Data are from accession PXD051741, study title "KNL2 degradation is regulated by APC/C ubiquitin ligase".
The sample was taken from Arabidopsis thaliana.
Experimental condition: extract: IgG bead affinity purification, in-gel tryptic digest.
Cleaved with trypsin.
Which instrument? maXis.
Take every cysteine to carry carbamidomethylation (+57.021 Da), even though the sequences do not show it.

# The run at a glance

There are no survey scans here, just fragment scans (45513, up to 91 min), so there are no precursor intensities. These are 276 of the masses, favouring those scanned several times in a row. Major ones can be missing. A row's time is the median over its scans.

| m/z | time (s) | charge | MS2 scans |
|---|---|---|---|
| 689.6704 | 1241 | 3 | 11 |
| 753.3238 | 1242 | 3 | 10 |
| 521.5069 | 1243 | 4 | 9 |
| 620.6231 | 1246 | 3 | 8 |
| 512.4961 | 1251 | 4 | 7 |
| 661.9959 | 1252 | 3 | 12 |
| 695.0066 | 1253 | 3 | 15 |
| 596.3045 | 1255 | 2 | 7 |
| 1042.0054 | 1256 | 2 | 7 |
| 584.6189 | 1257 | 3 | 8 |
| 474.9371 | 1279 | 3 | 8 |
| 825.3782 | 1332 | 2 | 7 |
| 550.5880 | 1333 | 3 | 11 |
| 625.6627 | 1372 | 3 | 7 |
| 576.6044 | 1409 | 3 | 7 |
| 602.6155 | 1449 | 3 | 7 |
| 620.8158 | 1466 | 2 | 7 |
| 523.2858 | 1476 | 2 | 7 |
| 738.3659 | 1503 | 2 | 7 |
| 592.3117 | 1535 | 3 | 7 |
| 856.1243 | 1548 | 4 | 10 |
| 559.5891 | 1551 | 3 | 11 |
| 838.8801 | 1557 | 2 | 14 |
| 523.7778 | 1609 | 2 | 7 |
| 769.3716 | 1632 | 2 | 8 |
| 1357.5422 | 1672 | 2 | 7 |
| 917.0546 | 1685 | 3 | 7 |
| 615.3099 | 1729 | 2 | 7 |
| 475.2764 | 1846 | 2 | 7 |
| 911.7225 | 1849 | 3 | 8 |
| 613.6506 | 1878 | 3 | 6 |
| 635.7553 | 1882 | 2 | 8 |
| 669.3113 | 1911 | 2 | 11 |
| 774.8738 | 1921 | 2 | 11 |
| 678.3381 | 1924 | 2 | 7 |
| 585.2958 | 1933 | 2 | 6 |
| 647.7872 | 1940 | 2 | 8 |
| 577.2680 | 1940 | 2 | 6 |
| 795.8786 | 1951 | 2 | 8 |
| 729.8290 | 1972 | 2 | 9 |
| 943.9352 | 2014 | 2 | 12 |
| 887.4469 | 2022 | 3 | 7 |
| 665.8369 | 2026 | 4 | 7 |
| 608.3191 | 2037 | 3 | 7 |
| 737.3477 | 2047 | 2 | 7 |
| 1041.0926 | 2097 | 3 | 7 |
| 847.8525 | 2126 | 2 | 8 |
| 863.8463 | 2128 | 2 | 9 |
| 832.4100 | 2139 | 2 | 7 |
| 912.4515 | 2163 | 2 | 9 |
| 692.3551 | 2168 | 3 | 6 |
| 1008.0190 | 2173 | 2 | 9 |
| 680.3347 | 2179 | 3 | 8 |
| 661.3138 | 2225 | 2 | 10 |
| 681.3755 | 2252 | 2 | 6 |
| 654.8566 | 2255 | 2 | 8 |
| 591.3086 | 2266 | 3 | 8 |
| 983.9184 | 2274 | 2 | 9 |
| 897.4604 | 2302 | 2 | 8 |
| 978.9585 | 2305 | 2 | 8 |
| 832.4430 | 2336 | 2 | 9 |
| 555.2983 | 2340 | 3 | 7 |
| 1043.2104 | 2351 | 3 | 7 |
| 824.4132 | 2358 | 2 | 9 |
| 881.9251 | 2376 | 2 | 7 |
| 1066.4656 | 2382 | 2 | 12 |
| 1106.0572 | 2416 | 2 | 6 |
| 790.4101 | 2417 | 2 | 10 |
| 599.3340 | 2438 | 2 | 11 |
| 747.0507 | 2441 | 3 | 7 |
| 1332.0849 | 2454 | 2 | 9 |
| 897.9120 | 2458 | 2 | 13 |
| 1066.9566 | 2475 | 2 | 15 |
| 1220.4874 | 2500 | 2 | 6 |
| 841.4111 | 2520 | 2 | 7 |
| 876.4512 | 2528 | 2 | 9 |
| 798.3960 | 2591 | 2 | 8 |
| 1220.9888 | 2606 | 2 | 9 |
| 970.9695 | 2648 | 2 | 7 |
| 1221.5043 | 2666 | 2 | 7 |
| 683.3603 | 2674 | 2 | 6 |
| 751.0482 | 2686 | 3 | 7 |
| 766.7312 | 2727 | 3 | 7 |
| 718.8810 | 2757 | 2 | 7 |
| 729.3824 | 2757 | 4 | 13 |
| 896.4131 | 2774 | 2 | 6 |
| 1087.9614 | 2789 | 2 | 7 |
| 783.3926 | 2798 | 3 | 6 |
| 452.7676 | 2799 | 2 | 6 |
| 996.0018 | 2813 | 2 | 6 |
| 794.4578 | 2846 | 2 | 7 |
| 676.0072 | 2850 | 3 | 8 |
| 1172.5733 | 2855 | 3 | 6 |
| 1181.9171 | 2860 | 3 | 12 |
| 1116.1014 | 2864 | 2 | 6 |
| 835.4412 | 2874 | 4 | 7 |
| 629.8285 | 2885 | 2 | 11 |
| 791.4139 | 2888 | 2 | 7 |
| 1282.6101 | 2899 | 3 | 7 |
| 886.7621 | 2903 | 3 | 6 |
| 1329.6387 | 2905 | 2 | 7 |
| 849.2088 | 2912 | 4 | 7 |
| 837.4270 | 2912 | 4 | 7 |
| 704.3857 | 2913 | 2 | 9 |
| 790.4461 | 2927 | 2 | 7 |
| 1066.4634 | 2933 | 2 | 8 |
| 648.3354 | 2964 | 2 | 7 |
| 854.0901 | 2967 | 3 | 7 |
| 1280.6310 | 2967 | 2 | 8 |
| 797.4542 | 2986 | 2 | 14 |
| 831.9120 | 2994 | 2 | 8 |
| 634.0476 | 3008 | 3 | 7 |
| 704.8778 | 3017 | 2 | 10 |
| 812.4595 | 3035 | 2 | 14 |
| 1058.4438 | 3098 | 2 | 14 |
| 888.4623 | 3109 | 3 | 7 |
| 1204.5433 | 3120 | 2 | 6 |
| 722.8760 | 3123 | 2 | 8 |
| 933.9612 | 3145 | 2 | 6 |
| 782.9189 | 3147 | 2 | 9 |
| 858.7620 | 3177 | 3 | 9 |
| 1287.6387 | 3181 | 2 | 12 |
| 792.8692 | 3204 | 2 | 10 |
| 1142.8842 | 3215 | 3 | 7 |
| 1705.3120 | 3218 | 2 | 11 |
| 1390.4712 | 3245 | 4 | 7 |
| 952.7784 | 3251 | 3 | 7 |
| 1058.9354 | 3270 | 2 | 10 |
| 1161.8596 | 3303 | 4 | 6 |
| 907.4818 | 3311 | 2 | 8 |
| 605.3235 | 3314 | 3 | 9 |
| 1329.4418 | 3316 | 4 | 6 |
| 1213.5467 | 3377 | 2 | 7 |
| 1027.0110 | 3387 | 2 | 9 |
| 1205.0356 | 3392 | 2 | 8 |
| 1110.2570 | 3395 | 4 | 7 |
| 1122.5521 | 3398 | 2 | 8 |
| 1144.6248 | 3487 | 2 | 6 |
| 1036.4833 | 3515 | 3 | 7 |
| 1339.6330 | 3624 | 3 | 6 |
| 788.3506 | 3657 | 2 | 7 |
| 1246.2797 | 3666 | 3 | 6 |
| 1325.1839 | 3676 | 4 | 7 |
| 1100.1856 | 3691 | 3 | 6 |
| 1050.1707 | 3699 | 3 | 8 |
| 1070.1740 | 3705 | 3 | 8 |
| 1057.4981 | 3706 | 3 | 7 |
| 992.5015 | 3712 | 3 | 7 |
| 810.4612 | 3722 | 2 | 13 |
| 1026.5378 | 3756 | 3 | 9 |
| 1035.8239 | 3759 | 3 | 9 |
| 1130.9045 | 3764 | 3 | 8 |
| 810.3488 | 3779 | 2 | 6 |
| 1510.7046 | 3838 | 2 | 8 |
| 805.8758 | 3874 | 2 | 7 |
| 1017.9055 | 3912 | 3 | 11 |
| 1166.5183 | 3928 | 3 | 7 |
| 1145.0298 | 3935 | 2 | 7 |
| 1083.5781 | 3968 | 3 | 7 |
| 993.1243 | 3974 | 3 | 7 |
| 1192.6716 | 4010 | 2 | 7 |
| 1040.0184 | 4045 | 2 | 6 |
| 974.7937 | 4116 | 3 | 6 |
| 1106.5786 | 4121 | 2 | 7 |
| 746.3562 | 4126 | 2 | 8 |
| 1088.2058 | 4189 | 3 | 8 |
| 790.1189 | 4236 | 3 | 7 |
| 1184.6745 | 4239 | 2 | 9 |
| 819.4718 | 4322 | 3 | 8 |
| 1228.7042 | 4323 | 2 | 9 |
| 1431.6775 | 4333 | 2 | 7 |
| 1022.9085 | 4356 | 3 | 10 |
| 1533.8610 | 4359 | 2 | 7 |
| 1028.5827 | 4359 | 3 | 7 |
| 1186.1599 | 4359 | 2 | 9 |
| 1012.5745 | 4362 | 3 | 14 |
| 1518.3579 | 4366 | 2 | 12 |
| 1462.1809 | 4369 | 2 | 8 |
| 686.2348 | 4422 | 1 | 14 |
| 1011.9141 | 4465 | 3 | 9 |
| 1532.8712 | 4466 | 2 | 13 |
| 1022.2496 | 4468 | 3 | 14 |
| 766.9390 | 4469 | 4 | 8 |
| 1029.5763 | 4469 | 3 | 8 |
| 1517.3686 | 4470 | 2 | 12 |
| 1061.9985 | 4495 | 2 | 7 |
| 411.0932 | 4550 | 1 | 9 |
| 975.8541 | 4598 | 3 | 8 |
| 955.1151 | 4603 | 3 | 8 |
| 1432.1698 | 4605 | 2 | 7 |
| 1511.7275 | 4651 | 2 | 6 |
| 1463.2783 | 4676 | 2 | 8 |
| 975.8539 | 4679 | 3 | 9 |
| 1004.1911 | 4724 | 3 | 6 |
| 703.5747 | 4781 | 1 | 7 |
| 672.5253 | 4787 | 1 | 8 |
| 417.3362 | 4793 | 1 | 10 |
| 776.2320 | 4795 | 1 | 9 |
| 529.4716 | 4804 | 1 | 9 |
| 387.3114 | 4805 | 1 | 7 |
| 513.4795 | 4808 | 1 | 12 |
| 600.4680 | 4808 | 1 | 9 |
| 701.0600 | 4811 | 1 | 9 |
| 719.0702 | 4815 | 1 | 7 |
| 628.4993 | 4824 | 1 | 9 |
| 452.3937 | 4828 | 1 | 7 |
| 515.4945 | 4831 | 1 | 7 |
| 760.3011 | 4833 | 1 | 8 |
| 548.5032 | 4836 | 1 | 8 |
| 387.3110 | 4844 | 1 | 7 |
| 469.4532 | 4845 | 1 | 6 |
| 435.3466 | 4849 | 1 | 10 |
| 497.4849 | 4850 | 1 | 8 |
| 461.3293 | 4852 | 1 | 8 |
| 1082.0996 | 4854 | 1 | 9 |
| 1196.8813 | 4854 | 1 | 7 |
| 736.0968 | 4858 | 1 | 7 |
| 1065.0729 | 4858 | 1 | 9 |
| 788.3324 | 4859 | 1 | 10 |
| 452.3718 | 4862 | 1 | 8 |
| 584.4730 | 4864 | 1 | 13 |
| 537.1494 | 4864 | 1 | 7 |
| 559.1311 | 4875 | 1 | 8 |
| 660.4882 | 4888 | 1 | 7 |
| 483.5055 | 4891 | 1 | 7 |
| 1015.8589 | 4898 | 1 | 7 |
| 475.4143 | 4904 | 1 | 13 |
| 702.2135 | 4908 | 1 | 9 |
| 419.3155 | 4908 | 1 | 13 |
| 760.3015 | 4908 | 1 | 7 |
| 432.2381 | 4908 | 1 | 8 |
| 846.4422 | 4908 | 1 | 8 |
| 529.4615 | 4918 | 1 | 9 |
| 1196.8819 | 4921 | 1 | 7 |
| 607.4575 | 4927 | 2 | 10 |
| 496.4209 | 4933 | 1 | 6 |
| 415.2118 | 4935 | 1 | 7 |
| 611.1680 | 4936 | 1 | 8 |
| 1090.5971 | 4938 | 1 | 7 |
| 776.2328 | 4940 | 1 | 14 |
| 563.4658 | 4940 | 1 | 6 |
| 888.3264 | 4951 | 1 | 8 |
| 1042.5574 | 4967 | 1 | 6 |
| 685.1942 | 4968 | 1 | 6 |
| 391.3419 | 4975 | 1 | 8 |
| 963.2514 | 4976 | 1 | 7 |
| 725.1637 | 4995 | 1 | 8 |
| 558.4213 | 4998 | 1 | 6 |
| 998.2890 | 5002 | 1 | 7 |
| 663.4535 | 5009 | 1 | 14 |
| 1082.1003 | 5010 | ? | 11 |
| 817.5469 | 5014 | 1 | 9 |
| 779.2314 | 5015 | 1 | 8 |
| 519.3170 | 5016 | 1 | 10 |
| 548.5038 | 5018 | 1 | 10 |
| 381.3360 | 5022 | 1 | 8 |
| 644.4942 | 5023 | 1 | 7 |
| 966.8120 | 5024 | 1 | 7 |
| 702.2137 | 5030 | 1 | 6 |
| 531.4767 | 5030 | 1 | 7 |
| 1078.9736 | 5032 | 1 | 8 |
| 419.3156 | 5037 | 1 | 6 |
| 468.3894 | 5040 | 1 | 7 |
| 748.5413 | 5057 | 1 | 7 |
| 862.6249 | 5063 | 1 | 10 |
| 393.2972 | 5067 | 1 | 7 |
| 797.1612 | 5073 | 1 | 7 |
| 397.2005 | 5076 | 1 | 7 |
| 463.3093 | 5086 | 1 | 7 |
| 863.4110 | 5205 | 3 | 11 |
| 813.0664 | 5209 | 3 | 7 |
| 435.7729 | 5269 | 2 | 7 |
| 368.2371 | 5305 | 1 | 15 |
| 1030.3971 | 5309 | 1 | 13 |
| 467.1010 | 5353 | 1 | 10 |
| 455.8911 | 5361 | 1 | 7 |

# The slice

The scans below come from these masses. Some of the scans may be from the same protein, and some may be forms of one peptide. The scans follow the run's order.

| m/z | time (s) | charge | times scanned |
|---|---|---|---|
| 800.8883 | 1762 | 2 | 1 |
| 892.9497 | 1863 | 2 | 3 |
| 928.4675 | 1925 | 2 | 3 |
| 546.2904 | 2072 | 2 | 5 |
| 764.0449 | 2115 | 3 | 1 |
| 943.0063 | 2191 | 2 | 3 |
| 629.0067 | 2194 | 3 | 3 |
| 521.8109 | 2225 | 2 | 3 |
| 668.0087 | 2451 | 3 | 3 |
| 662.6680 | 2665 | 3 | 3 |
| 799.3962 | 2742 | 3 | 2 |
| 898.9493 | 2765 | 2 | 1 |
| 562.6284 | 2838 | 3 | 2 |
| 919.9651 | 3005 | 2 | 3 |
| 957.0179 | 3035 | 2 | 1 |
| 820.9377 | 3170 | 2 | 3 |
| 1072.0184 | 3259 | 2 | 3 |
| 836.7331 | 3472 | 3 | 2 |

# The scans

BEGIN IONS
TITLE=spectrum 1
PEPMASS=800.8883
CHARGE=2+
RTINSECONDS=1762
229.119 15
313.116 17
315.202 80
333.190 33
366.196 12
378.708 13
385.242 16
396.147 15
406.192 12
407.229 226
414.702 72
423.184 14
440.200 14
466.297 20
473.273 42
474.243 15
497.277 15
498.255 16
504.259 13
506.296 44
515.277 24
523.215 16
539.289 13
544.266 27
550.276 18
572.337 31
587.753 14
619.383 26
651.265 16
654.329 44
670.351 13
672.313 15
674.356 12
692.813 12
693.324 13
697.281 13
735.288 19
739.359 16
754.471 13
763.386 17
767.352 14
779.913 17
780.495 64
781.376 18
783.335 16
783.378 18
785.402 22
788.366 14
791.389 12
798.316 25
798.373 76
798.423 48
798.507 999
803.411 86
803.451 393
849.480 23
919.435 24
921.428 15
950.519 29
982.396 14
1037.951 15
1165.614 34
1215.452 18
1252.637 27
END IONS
Peak identities:
m/z 407.229: y3
m/z 506.296: y4
m/z 1165.614: y10
m/z 950.519: y8
m/z 1252.637: y11
m/z 619.383: y5
m/z 849.480: y7
m/z 735.288: b8-NH3
m/z 651.265: b7
m/z 982.396: b10
m/z 670.351: y12²⁺
Top candidate: SSSSSSQTTELVPYK, 0.99
Source protein: Quinolinate synthase, chloroplastic (QS, Q9FGS4)

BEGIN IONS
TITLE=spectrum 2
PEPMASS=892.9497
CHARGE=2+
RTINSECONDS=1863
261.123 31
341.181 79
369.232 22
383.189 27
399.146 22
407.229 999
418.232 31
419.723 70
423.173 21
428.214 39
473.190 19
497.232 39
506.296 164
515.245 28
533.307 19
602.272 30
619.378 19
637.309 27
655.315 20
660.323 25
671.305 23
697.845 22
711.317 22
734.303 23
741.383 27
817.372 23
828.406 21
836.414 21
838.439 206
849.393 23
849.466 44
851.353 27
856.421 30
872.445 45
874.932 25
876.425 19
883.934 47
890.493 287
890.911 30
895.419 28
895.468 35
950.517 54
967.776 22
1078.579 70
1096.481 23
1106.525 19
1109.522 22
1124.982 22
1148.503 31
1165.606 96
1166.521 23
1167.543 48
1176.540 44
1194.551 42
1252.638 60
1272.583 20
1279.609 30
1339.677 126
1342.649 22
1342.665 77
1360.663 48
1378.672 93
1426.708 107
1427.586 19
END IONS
Against scan 1, the neutral mass is about 184.12 Da heavier. Shared peaks include scan 1's y3, y4, y5, y7, y8, y10 and y11. Shifted by that mass: scan 1's b10 to 1166.521 (b12 here).
Peak identities:
m/z 407.229: y3
m/z 506.296: y4
m/z 1339.677: y12
m/z 1426.708: y13
m/z 1165.606: y10
m/z 1378.672: b14
m/z 341.181: b4-H2O
m/z 1078.579: y9
m/z 1252.638: y11
m/z 950.517: y8
m/z 1360.663: b14-H2O
m/z 883.934: precursor-H2O²⁺
m/z 849.466: y7
m/z 428.214: b5-H2O
m/z 1148.503: b12-H2O
m/z 261.123: internal PY
m/z 602.272: b7-H2O
m/z 1279.609: b13
m/z 515.245: b6-H2O
m/z 817.372: b9-H2O
m/z 1166.521: b12
m/z 836.414: y16²⁺
m/z 619.378: y5
Top candidate: IASSSSSSQTTELVPYK, 0.99
Source protein: Quinolinate synthase, chloroplastic (QS, Q9FGS4)

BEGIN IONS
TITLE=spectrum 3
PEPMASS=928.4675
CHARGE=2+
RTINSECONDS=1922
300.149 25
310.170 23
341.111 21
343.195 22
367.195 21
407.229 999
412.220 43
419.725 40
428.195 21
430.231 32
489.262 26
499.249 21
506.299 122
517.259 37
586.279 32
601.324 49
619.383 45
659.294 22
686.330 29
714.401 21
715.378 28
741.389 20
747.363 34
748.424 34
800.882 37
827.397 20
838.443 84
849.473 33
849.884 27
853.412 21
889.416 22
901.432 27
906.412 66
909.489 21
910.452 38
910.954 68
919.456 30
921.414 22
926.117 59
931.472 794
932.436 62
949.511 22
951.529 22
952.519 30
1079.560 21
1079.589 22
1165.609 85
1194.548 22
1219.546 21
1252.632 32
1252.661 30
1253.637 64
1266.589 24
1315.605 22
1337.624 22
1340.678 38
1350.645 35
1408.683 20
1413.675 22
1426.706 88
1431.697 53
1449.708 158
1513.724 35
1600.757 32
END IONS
Compared with scan 2, the neutral mass is about 71.04 Da heavier. Recurring here: scan 2's y3, y4, y5, y7, y10, y11 and y13. Moved by the same mass: scan 2's b13 to 1350.645 (b14 here), b14 to 1449.708 (b15 here).
Peak identities:
m/z 407.229: y3
m/z 1449.708: b15
m/z 506.299: y4
m/z 1426.706: y13
m/z 1165.609: y10
m/z 906.412: b10
m/z 1431.697: b15-H2O
m/z 619.383: y5
m/z 412.220: b5-H2O
m/z 800.882: y15²⁺
m/z 517.259: b6
m/z 1350.645: b14
m/z 1513.724: y14
m/z 748.424: y6
m/z 849.473: y7
m/z 430.231: b5
m/z 1600.757: y15
m/z 586.279: b7-H2O
m/z 1252.632: y11
m/z 919.456: precursor-H2O²⁺
m/z 489.262: y4-NH3
m/z 343.195: b4
m/z 499.249: b6-H2O
m/z 1219.546: b13-H2O
m/z 1408.683: y13-H2O
m/z 827.397: y16-H2O²⁺
Top candidate: AIASSSSSSQTTELVPYK, 0.99
Source protein: Quinolinate synthase, chloroplastic (QS, Q9FGS4)

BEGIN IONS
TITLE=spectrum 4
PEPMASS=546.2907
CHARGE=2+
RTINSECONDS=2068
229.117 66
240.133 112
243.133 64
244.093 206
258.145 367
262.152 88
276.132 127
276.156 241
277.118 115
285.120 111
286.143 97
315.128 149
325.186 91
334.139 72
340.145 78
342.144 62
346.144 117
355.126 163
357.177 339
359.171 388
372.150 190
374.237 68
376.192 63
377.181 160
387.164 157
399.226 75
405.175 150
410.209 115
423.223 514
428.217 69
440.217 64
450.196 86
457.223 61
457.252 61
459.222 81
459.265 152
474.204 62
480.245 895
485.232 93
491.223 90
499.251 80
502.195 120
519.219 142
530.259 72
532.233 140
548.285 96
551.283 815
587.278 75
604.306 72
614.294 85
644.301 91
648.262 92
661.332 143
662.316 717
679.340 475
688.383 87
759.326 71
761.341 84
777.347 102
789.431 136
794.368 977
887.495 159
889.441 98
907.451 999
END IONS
Peak identities:
m/z 907.451: y8
m/z 794.368: y7
m/z 480.245: y4
m/z 551.283: y5
m/z 662.316: y6-NH3
m/z 423.223: y3
m/z 679.340: y6
m/z 258.145: y2-H2O
m/z 357.177: internal LDQ
m/z 276.156: y2
m/z 244.093: internal DQ
m/z 372.150: internal DQAG
m/z 405.175: internal AGFE
m/z 315.128: internal DQA
m/z 661.332: y6-H2O
m/z 277.118: internal FE
m/z 777.347: y7-NH3
m/z 889.441: y8-H2O
m/z 334.139: internal GFE
m/z 428.217: internal LDQA
m/z 229.117: internal LD
Top candidate: AILDQAGFEK, 0.99
Source protein: Quinolinate synthase, chloroplastic (QS, Q9FGS4)

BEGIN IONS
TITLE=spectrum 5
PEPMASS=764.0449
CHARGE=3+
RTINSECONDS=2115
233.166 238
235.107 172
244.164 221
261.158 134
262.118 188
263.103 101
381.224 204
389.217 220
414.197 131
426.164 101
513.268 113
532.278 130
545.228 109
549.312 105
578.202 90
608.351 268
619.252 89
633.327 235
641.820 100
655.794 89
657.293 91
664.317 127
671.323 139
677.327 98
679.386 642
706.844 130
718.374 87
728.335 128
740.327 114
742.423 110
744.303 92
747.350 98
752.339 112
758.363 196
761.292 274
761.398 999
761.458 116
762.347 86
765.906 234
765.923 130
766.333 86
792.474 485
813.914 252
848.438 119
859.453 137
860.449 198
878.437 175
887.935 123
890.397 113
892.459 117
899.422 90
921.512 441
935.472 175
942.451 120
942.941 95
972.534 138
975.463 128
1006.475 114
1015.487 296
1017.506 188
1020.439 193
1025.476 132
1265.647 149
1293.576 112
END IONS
Peak identities:
m/z 679.386: y6
m/z 792.474: y7
m/z 921.512: y8
m/z 1015.487: y17²⁺
m/z 608.351: y5
m/z 813.914: y14²⁺
m/z 233.166: a2
m/z 633.327: y11²⁺
m/z 244.164: y2
m/z 389.217: b3
m/z 381.224: y3
m/z 758.363: precursor-NH3³⁺
m/z 878.437: b7
m/z 1265.647: y11
m/z 261.158: b2
m/z 1025.476: b8
m/z 706.844: y12²⁺
m/z 664.317: b5
m/z 942.451: y16-H2O²⁺
m/z 1006.475: y17-H2O²⁺
m/z 677.327: y17³⁺
m/z 747.350: b6-H2O
m/z 942.941: y16-NH3²⁺
Top candidate: LFQQM[Oxidation]TLM[Oxidation]TNEEIANIHPK, 0.99
Source protein: Quinolinate synthase, chloroplastic (QS, Q9FGS4)

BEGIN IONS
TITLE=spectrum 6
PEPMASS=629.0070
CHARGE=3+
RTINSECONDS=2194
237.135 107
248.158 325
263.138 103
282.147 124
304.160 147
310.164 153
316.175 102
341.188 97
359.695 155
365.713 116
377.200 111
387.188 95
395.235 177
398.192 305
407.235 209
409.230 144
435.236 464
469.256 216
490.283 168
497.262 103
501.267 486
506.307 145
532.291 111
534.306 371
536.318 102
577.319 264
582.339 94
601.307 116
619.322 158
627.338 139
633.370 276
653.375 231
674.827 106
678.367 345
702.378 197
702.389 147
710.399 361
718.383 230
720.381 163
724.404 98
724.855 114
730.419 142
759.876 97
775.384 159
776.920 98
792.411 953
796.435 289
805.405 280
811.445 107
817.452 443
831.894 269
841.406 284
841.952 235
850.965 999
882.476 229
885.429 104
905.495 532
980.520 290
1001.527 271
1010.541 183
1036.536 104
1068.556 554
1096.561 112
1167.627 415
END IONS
Peak identities:
m/z 850.965: y15²⁺
m/z 792.411: y7
m/z 1068.556: y9
m/z 905.495: y8
m/z 435.236: internal PSLH
m/z 817.452: b8
m/z 1167.627: y10
m/z 534.306: internal PSLHV
m/z 678.367: y6
m/z 248.158: y2
m/z 980.520: b9
m/z 633.370: internal PSLHVV
m/z 577.319: y5
m/z 841.952: y15-H2O²⁺
m/z 718.383: b7
m/z 702.378: y12²⁺
m/z 490.283: y4
m/z 775.384: y7-NH3
m/z 619.322: b6
m/z 359.695: b7²⁺
m/z 310.164: b6²⁺
m/z 409.230: b8²⁺
m/z 282.147: b3
m/z 601.307: b6-H2O
m/z 377.200: y3
m/z 532.291: internal PPSLH
m/z 237.135: y4-NH3²⁺
m/z 263.138: internal VY
Top candidate: SPPSLHVVYINTSLETK, 0.99
Source protein: Quinolinate synthase, chloroplastic (QS, Q9FGS4)
Likely also present: AEYAVDHNNGTGALFFR, charge 3, m/z 627.97; its peaks: y3 469.256, y4 582.339, y5 653.375, y6 710.399, y7 811.445

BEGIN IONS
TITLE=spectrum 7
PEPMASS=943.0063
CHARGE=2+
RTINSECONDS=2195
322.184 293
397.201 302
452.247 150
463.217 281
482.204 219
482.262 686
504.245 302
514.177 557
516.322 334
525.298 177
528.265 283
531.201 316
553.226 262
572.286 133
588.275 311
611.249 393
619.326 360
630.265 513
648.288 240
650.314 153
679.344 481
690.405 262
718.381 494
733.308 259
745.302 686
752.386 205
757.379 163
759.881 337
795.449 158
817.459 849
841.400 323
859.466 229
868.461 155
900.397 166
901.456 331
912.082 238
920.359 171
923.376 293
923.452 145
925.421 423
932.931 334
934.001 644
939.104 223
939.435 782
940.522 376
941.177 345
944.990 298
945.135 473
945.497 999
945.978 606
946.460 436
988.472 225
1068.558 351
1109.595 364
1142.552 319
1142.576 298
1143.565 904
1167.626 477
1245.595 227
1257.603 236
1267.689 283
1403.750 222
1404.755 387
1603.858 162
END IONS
The same neutral mass as scan 6, at another charge and at about the same time. Recurring here: scan 6's b6, b7, b8, y9 and y10.
Peak identities:
m/z 817.459: b8
m/z 482.262: b5
m/z 934.001: precursor-H2O²⁺
m/z 718.381: b7
m/z 1167.626: y10
m/z 619.326: b6
m/z 1068.558: y9
m/z 1403.750: y12
m/z 1603.858: y14
Top candidate: SPPSLHVVYINTSLETK, 0.85
Source protein: Quinolinate synthase, chloroplastic (QS, Q9FGS4)

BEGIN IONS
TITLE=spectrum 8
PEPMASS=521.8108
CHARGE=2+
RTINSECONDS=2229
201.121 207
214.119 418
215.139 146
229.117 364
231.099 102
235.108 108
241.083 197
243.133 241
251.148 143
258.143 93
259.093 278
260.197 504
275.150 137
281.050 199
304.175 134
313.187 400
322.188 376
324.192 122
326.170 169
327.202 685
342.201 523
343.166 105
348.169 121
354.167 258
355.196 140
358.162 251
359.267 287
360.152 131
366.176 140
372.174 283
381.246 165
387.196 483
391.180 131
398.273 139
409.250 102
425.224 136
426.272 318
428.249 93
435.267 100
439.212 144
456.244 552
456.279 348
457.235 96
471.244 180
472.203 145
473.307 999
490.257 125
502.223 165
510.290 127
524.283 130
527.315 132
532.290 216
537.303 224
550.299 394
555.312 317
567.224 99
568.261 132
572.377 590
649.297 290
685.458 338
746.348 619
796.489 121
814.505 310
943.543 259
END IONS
Peak identities:
m/z 473.307: y4
m/z 327.202: internal LVN
m/z 572.377: y5
m/z 456.244: internal ELVN
m/z 342.201: internal ELV
m/z 260.197: y2
m/z 313.187: internal VNV
m/z 229.117: b2
m/z 456.279: y4-NH3
m/z 685.458: y6
m/z 426.272: internal LVNV
m/z 814.505: y7
m/z 359.267: y3
m/z 372.174: internal EEL
m/z 943.543: y8
m/z 354.167: internal EEL-H2O
m/z 358.162: b3
m/z 201.121: a2
m/z 471.244: b4
m/z 324.192: internal ELV-H2O
m/z 796.489: y7-H2O
Top candidate: VEELVNVLK, 0.99
Source protein: Quinolinate synthase, chloroplastic (QS, Q9FGS4)

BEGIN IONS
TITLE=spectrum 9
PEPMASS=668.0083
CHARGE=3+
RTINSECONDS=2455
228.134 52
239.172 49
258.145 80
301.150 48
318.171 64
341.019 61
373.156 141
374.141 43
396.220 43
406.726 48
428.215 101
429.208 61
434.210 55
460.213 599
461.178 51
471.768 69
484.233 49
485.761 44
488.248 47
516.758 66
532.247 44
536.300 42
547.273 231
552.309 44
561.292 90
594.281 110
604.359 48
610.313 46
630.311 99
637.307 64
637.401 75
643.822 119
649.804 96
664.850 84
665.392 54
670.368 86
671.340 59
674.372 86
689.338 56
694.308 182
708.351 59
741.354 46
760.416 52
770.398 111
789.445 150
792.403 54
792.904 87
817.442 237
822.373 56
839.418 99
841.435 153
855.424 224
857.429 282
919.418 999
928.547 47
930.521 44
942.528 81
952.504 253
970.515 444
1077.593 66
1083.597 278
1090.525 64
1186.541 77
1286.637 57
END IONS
Peak identities:
m/z 919.418: y8
m/z 460.213: y8²⁺
m/z 970.515: b8
m/z 857.429: b7
m/z 1083.597: b9
m/z 952.504: b8-H2O
m/z 547.273: y5
m/z 855.424: y8-CH4SO
m/z 694.308: y6
m/z 841.435: b14²⁺
m/z 373.156: internal PQM[Oxidation]
m/z 643.822: y12-NH3²⁺
m/z 770.398: b6
m/z 428.215: y8-CH4SO²⁺
m/z 630.311: y6-CH4SO
m/z 839.418: b7-H2O
m/z 516.758: y9²⁺
m/z 1286.637: y12-NH3
m/z 822.373: y7
m/z 485.761: b8²⁺
m/z 374.141: internal M[Oxidation]PE
m/z 536.300: b4
Top candidate: WVLHYASLLPQM[Oxidation]PESSK, 0.99
Source protein: Quinolinate synthase, chloroplastic (QS, Q9FGS4)

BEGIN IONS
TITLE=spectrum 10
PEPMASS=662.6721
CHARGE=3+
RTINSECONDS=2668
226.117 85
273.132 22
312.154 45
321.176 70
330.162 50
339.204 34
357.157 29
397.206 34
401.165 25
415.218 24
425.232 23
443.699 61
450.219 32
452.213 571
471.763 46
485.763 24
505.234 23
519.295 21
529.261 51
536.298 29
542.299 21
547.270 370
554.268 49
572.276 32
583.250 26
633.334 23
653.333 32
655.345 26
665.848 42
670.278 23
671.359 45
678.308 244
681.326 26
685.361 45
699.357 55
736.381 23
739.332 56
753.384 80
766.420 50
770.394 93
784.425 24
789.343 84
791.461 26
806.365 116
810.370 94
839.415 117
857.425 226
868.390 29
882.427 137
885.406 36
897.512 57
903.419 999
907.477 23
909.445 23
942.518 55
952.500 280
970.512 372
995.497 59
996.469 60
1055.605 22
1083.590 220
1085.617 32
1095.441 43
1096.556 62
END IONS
Against scan 9, this peptide measures about 16.01 Da lighter. Shared peaks include that scan's b4, b6, b7, b8, b8²⁺, b9 and y5. Shifted by that mass, divided by the ion's charge: scan 9's y6 to 678.308, y7 to 806.365, y8 to 903.419, y8²⁺ to 452.213.
Peak identities:
m/z 903.419: y8
m/z 452.213: y8²⁺
m/z 970.512: b8
m/z 547.270: y5
m/z 952.500: b8-H2O
m/z 678.308: y6
m/z 857.425: b7
m/z 1083.590: b9
m/z 839.415: b7-H2O
m/z 806.365: y7
m/z 770.394: b6
m/z 226.117: internal PQ
m/z 789.343: y7-NH3
m/z 321.176: y3
m/z 443.699: y8-NH3²⁺
m/z 942.518: a8
m/z 699.357: b5
m/z 529.261: y5-H2O
m/z 671.359: a5
m/z 885.406: y8-H2O
m/z 450.219: y4
m/z 536.298: b4
m/z 357.157: internal PQM
m/z 583.250: internal PQMPE
m/z 401.165: internal PESS
m/z 485.763: b8²⁺
m/z 670.278: internal PQMPES
m/z 542.299: b9²⁺
Top candidate: WVLHYASLLPQMPESSK, 0.90
Source protein: Quinolinate synthase, chloroplastic (QS, Q9FGS4)

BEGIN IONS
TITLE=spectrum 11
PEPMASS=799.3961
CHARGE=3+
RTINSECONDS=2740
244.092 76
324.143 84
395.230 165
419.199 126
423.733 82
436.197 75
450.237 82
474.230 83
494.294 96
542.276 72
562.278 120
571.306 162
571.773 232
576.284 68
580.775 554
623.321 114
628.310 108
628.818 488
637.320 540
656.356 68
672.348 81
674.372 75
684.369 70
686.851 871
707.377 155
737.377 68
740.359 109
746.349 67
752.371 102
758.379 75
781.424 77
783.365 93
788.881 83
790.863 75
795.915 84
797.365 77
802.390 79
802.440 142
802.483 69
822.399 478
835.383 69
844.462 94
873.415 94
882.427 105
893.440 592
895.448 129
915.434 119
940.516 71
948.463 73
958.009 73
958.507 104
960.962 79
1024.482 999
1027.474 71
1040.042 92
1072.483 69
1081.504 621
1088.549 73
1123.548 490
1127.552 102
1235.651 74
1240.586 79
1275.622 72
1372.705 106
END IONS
Peak identities:
m/z 1024.482: y10
m/z 686.851: b12²⁺
m/z 893.440: y9
m/z 580.775: b10²⁺
m/z 637.320: b11²⁺
m/z 1123.548: y11
m/z 822.399: y8
m/z 571.773: b10-H2O²⁺
m/z 707.377: y7
m/z 562.278: y11²⁺
m/z 915.434: b17-H2O²⁺
m/z 740.359: b6-H2O
m/z 628.310: b11-H2O²⁺
m/z 1372.705: b12
m/z 958.507: b8
m/z 752.371: b13²⁺
m/z 324.143: b2
m/z 450.237: y4
m/z 758.379: b6
Top candidate: HWPHISISDSLVMADSAVTMAK, 0.90
Source protein: Quinolinate synthase, chloroplastic (QS, Q9FGS4)

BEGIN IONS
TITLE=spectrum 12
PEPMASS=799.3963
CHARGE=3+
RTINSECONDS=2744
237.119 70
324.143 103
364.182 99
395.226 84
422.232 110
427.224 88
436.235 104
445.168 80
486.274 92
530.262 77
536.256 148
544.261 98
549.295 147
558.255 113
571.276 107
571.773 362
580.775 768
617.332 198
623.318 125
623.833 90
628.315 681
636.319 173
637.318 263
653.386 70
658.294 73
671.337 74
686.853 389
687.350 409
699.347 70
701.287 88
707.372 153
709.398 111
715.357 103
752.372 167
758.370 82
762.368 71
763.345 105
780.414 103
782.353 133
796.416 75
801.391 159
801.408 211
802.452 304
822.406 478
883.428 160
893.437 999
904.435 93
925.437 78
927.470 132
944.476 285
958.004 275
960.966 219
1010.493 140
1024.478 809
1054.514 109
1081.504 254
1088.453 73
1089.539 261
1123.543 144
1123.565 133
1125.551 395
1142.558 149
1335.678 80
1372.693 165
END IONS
The same precursor as scan 11 and at about the same time. Recurring here: scan 11's b12, b12²⁺, b13²⁺, y7, y8, y9, y10 and y11.
Peak identities:
m/z 893.437: y9
m/z 1024.478: y10
m/z 580.775: b10²⁺
m/z 628.315: b11-H2O²⁺
m/z 822.406: y8
m/z 687.350: b12²⁺ isotope
m/z 686.853: b12²⁺
m/z 571.773: b10-H2O²⁺
m/z 637.318: b11²⁺
m/z 752.372: b13²⁺
m/z 1372.693: b12
m/z 707.372: y7
m/z 1123.543: y11
m/z 558.255: b4
m/z 436.235: b7²⁺
m/z 324.143: b2
m/z 427.224: b7-H2O²⁺
m/z 758.370: b6
m/z 530.262: a4
m/z 671.337: b5
Top candidate: HWPHISISDSLVMADSAVTMAK, 0.99
Source protein: Quinolinate synthase, chloroplastic (QS, Q9FGS4)

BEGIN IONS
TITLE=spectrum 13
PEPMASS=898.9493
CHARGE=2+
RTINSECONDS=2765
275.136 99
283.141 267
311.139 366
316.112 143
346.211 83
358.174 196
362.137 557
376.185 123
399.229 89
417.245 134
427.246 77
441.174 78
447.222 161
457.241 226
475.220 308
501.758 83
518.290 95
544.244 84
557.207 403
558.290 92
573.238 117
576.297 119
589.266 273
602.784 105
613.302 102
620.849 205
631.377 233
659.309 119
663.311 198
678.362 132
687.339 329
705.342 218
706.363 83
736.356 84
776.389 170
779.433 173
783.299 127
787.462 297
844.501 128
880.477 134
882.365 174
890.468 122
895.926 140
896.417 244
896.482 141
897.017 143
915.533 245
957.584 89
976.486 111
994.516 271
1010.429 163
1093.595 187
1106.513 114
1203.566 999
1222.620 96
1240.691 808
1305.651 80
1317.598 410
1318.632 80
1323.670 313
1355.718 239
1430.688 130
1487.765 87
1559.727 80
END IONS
Peak identities:
m/z 1240.691: y12
m/z 557.207: b4
m/z 311.139: b2
m/z 787.462: y8
m/z 283.141: a2
m/z 915.533: y9
m/z 1355.718: y13
m/z 631.377: y6
m/z 620.849: y12²⁺
m/z 882.365: b7
m/z 1010.429: b8
m/z 417.245: y4
m/z 678.362: y13²⁺
m/z 783.299: b6
m/z 518.290: y5
m/z 346.211: y3
Top candidate: FYMDPEVQGVLTAAQK, 0.99
Source protein: Quinolinate synthase, chloroplastic (QS, Q9FGS4)

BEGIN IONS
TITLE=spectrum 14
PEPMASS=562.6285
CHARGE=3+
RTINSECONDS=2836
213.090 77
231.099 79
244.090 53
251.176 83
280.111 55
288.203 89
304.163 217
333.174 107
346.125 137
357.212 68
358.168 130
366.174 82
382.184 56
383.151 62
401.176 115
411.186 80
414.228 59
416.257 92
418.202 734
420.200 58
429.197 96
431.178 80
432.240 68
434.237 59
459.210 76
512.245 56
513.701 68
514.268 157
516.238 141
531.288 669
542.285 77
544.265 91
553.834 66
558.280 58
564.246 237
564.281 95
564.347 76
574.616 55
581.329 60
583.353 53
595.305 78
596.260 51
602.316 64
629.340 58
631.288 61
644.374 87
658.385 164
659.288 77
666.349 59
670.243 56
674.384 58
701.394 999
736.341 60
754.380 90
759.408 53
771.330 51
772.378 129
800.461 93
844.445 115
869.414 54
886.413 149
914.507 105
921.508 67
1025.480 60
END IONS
Peak identities:
m/z 701.394: y7
m/z 418.202: y4
m/z 531.288: y5
m/z 304.163: y2
m/z 514.268: y5-NH3
m/z 886.413: b8
m/z 346.125: b3
m/z 772.378: b7
m/z 401.176: y4-NH3
m/z 914.507: y9
m/z 429.197: internal EDLA
m/z 800.461: y8
m/z 644.374: y6
m/z 231.099: b2
m/z 213.090: b2-H2O
m/z 659.288: b6
m/z 459.210: b4
m/z 1025.480: b10-NH3
Top candidate: TEDLAELNVGLLGGER, 0.99
Source protein: Quinolinate synthase, chloroplastic (QS, Q9FGS4)

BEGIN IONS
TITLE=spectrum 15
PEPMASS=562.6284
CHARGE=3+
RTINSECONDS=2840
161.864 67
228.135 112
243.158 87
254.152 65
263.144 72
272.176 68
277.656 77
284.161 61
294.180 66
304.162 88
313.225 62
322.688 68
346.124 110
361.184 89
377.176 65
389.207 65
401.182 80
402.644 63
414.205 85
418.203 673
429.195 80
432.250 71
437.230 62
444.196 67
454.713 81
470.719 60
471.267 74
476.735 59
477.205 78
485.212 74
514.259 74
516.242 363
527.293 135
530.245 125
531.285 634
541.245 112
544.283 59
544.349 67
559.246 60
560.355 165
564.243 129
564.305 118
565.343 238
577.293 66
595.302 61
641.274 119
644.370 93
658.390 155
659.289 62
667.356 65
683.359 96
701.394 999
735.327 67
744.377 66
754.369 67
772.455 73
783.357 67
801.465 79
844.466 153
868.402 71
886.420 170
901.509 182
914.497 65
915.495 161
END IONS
The same precursor as scan 14 and at about the same time. Shared peaks include scan 14's b6, b8, y2, y4, y5, y6, y7 and y9.
Peak identities:
m/z 701.394: y7
m/z 418.203: y4
m/z 531.285: y5
m/z 886.420: b8
m/z 530.245: b5
m/z 641.274: b6-H2O
m/z 228.135: internal LN
m/z 346.124: b3
m/z 644.370: y6
m/z 361.184: y3
m/z 304.162: y2
m/z 401.182: y4-NH3
m/z 429.195: internal EDLA
m/z 514.259: y5-NH3
m/z 868.402: b8-H2O
m/z 322.688: y6²⁺
m/z 754.369: b7-H2O
m/z 914.497: y9
m/z 659.289: b6
Top candidate: TEDLAELNVGLLGGER, 0.99
Source protein: Quinolinate synthase, chloroplastic (QS, Q9FGS4)

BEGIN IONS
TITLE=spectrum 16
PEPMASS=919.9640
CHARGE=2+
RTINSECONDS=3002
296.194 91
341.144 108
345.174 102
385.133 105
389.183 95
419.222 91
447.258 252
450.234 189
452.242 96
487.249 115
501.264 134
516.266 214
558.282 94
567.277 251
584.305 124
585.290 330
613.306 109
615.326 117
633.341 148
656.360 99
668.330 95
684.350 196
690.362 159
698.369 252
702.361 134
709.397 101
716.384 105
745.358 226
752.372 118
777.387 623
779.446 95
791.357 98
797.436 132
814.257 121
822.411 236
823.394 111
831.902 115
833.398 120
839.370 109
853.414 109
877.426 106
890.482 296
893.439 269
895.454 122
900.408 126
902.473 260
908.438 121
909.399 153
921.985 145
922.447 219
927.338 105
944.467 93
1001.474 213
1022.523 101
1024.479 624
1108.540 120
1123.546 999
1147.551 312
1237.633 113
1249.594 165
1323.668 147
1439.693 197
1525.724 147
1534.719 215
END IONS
Against scan 11, this peptide measures about 557.25 Da lighter. Shared peaks include that scan's y4, y8, y9, y10 and y11.
Peak identities:
m/z 1123.546: y11
m/z 1024.479: y10
m/z 585.290: b6-H2O
m/z 893.439: y9
m/z 698.369: b7-H2O
m/z 822.411: y8
m/z 516.266: b5
m/z 450.234: y4
m/z 1525.724: y15
m/z 1323.668: y13
m/z 797.436: b8-H2O
m/z 716.384: b7
m/z 296.194: b3-H2O
Top candidate: ISISDSLVMADSAVTMAK, 0.90
Source protein: Quinolinate synthase, chloroplastic (QS, Q9FGS4)

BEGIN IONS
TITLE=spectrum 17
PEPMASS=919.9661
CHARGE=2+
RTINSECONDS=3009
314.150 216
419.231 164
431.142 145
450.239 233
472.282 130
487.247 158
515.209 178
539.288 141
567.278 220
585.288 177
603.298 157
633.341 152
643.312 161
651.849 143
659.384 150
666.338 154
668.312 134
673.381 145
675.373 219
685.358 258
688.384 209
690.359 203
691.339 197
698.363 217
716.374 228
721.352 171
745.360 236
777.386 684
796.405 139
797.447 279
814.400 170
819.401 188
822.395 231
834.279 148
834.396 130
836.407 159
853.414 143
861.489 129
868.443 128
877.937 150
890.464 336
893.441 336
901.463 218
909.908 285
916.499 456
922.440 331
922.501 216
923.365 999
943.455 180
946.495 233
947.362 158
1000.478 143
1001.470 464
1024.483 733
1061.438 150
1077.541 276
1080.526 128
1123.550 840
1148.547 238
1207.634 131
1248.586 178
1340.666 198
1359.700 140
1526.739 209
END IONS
Same precursor as scan 16 and at about the same time. Shared peaks include that scan's b7, y4, y8, y9, y10 and y11.
Peak identities:
m/z 1123.550: y11
m/z 1024.483: y10
m/z 893.441: y9
m/z 797.447: b8-H2O
m/z 450.239: y4
m/z 946.495: b9
m/z 822.395: y8
m/z 716.374: b7
m/z 688.384: a7
m/z 690.359: y7-NH3
m/z 585.288: b6-H2O
m/z 603.298: b6
Top candidate: ISISDSLVMADSAVTMAK, 0.90
Source protein: Quinolinate synthase, chloroplastic (QS, Q9FGS4)

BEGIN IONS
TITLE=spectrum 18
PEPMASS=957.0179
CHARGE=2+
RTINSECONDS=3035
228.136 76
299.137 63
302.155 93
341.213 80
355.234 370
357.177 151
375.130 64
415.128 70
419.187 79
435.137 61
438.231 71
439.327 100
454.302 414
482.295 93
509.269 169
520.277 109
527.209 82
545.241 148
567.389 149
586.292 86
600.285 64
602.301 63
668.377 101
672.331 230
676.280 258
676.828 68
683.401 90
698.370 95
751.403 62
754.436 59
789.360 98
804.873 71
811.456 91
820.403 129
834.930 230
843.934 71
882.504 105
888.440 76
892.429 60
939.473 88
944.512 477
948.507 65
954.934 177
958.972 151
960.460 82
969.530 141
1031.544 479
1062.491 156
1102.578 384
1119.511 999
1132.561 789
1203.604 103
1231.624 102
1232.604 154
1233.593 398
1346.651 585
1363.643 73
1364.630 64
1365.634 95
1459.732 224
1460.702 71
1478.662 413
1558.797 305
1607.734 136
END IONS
Peak identities:
m/z 1346.651: y12
m/z 1031.544: y9
m/z 944.512: y8
m/z 454.302: b4
m/z 1102.578: y10
m/z 355.234: b3
m/z 1558.797: y14
m/z 834.930: y15-H2O²⁺
m/z 1459.732: y13
m/z 567.389: b5
m/z 969.530: b9
m/z 520.277: y4
m/z 1231.624: y11
m/z 811.456: b7
m/z 843.934: y15²⁺
m/z 948.507: precursor-NH3²⁺
Top candidate: LIQVLDEASPVEVMELK, 0.99
Source protein: Quinolinate synthase, chloroplastic (QS, Q9FGS4)

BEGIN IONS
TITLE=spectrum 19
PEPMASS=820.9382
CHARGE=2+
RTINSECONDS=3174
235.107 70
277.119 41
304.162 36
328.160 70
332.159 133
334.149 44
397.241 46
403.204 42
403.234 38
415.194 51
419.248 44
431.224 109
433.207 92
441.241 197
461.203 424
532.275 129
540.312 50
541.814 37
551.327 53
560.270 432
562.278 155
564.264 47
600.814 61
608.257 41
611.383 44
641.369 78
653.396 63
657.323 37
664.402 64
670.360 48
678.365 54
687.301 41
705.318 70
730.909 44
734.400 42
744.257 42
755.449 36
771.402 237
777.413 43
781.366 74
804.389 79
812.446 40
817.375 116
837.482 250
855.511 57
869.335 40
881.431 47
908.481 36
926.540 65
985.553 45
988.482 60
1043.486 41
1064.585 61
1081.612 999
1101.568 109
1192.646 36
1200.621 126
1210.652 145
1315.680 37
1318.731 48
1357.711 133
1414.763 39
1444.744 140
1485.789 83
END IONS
Peak identities:
m/z 1081.612: y10
m/z 560.270: b5
m/z 461.203: internal PSFE
m/z 837.482: y8
m/z 771.402: y14²⁺
m/z 441.241: y4
m/z 1210.652: y11
m/z 1444.744: y13
m/z 332.159: internal PSF
m/z 1357.711: y12
m/z 532.275: a5
m/z 1200.621: b11
m/z 1101.568: b10
m/z 431.224: b4
m/z 1485.789: b14
m/z 804.389: b7
m/z 641.369: internal PFPSLV
m/z 328.160: y3
m/z 705.318: internal PSFEPF
m/z 235.107: internal SF
m/z 653.396: y6
m/z 988.482: b9
m/z 540.312: y5
m/z 670.360: y12-H2O²⁺
m/z 397.241: internal PSLV
m/z 419.248: y8²⁺
m/z 277.119: internal FE
m/z 1414.763: b13
m/z 403.234: a4
m/z 657.323: b6
m/z 1192.646: y11-H2O
Top candidate: VPSFEPFPSLVLTAH, 0.99
Source protein: Quinolinate synthase, chloroplastic (QS, Q9FGS4)

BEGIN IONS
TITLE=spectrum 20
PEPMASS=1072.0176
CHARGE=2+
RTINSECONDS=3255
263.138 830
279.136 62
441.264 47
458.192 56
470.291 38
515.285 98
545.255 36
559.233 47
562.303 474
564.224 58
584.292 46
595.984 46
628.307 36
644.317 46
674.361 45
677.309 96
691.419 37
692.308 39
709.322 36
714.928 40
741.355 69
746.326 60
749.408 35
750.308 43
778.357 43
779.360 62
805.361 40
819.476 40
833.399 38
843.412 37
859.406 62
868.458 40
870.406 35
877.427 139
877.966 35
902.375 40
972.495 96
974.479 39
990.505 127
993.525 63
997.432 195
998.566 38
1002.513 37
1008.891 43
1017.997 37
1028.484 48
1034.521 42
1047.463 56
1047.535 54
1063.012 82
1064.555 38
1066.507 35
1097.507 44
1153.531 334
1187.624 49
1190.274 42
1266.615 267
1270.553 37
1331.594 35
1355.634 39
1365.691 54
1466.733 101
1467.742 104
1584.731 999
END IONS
Peak identities:
m/z 1153.531: y10
m/z 1266.615: y11
m/z 997.432: y8
m/z 877.427: b8
m/z 990.505: b9
m/z 1467.742: y13 isotope
m/z 1466.733: y13
m/z 972.495: b9-H2O
m/z 677.309: b6
m/z 1063.012: precursor-H2O²⁺
m/z 859.406: b8-H2O
m/z 564.224: b5
m/z 1365.691: y12
m/z 1047.535: b10
m/z 778.357: b7
Top candidate: AGCQFITVLGVDFMSENVR, 0.90
Source protein: Quinolinate synthase, chloroplastic (QS, Q9FGS4)

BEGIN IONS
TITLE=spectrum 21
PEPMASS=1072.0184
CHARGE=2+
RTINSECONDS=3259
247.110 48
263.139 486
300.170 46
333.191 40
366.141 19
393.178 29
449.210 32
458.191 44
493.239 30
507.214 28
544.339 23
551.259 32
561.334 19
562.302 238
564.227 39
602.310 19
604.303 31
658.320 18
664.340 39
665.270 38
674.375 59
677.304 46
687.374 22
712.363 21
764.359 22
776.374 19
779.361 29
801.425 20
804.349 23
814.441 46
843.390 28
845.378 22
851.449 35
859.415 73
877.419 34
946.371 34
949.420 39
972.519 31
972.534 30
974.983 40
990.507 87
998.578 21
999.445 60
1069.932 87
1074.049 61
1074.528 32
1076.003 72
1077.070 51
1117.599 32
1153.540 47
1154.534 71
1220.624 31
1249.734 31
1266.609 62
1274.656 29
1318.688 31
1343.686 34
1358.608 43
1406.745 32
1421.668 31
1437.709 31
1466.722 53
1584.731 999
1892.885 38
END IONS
The same precursor as scan 20 and at about the same time. The peaks in common include that scan's b5, b6, b8, b9, y10, y11 and y13.
Peak identities:
m/z 990.507: b9
m/z 859.415: b8-H2O
m/z 1266.609: y11
m/z 1466.722: y13
m/z 1153.540: y10
m/z 677.304: b6
m/z 564.227: b5
m/z 877.419: b8
m/z 604.303: y5
Top candidate: AGCQFITVLGVDFMSENVR, 0.90
Source protein: Quinolinate synthase, chloroplastic (QS, Q9FGS4)

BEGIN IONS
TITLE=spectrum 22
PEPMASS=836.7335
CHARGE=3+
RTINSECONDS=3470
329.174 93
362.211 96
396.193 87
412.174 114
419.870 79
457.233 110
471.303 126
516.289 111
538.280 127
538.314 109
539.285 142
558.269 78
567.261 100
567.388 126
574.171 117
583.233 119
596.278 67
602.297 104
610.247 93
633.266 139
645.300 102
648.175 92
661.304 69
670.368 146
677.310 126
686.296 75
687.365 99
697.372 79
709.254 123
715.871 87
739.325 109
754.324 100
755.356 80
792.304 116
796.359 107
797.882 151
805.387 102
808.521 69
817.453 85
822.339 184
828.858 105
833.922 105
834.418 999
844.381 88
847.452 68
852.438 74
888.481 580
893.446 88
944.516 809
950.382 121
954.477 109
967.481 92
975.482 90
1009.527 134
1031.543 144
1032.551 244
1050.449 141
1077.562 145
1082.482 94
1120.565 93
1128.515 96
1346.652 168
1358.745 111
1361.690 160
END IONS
Against scan 18, the neutral mass is about 595.16 Da heavier. Shared peaks include that scan's y8, y9 and y12. Moved by the same mass: that scan's b3 to 950.382 (b8 here).
Peak identities:
m/z 944.516: y8
m/z 822.339: b7
m/z 1346.652: y12
m/z 1031.543: y9
m/z 709.254: b6
m/z 950.382: b8
m/z 847.452: y7
Top candidate: GMCSCLIQVLDEASPVEVMELK, 0.90
Source protein: Quinolinate synthase, chloroplastic (QS, Q9FGS4)

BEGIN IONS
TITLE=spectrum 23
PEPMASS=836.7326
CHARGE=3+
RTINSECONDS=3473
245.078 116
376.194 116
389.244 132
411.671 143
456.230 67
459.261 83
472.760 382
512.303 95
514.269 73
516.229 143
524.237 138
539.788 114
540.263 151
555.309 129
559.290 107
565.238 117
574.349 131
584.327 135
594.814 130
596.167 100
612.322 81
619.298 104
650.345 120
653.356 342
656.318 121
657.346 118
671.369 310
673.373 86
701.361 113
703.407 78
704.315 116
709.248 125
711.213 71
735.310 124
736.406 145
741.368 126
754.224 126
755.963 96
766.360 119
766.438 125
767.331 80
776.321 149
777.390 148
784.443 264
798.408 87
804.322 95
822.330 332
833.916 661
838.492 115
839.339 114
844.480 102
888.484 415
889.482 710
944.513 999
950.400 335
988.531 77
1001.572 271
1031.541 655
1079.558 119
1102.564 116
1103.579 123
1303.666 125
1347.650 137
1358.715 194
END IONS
Same precursor as scan 22 and at about the same time. Recurring here: that scan's b6, b7, b8, y8 and y9.
Peak identities:
m/z 944.513: y8
m/z 1031.541: y9
m/z 472.760: y8²⁺
m/z 950.400: b8
m/z 822.330: b7
m/z 389.244: y3
m/z 709.248: b6
m/z 1102.564: y10
m/z 596.167: b5
m/z 804.322: b7-H2O
Top candidate: GMCSCLIQVLDEASPVEVMELK, 0.90
Source protein: Quinolinate synthase, chloroplastic (QS, Q9FGS4)

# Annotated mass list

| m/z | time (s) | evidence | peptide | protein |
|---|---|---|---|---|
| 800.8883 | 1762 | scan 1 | SSSSSSQTTELVPYK | QS |
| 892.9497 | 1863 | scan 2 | IASSSSSSQTTELVPYK | QS |
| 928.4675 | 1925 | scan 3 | AIASSSSSSQTTELVPYK | QS |
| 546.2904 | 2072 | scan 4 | AILDQAGFEK | QS |
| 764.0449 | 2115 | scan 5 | LFQQM[Oxidation]TLM[Oxidation]TNEEIANIHPK | QS |
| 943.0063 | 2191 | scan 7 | SPPSLHVVYINTSLETK | QS |
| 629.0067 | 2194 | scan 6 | SPPSLHVVYINTSLETK | QS |
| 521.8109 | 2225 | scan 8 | VEELVNVLK | QS |
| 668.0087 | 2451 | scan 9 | WVLHYASLLPQM[Oxidation]PESSK | QS |
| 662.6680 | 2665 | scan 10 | WVLHYASLLPQMPESSK | QS |
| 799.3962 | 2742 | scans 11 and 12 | HWPHISISDSLVMADSAVTMAK | QS |
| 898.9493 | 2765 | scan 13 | FYMDPEVQGVLTAAQK | QS |
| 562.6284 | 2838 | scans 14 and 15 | TEDLAELNVGLLGGER | QS |
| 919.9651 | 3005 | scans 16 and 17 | ISISDSLVMADSAVTMAK | QS |
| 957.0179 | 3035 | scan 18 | LIQVLDEASPVEVMELK | QS |
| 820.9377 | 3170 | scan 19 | VPSFEPFPSLVLTAH | QS |
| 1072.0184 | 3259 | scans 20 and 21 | AGCQFITVLGVDFMSENVR | QS |
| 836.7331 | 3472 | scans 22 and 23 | GMCSCLIQVLDEASPVEVMELK | QS |

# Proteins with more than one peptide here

- Scans 1, 2, 3, 4, 5, 6, 7, 8, 9, 10, 11, 12, 13, 14, 15, 16, 17, 18, 19, 20, 21, 22 and 23: 16 peptides of Quinolinate synthase, chloroplastic (QS, Q9FGS4). These scans cover residues 70-87, 107-123, 161-198, 226-240, 263-271, 281-347, 381-397 and 445-463 of its 718 residues.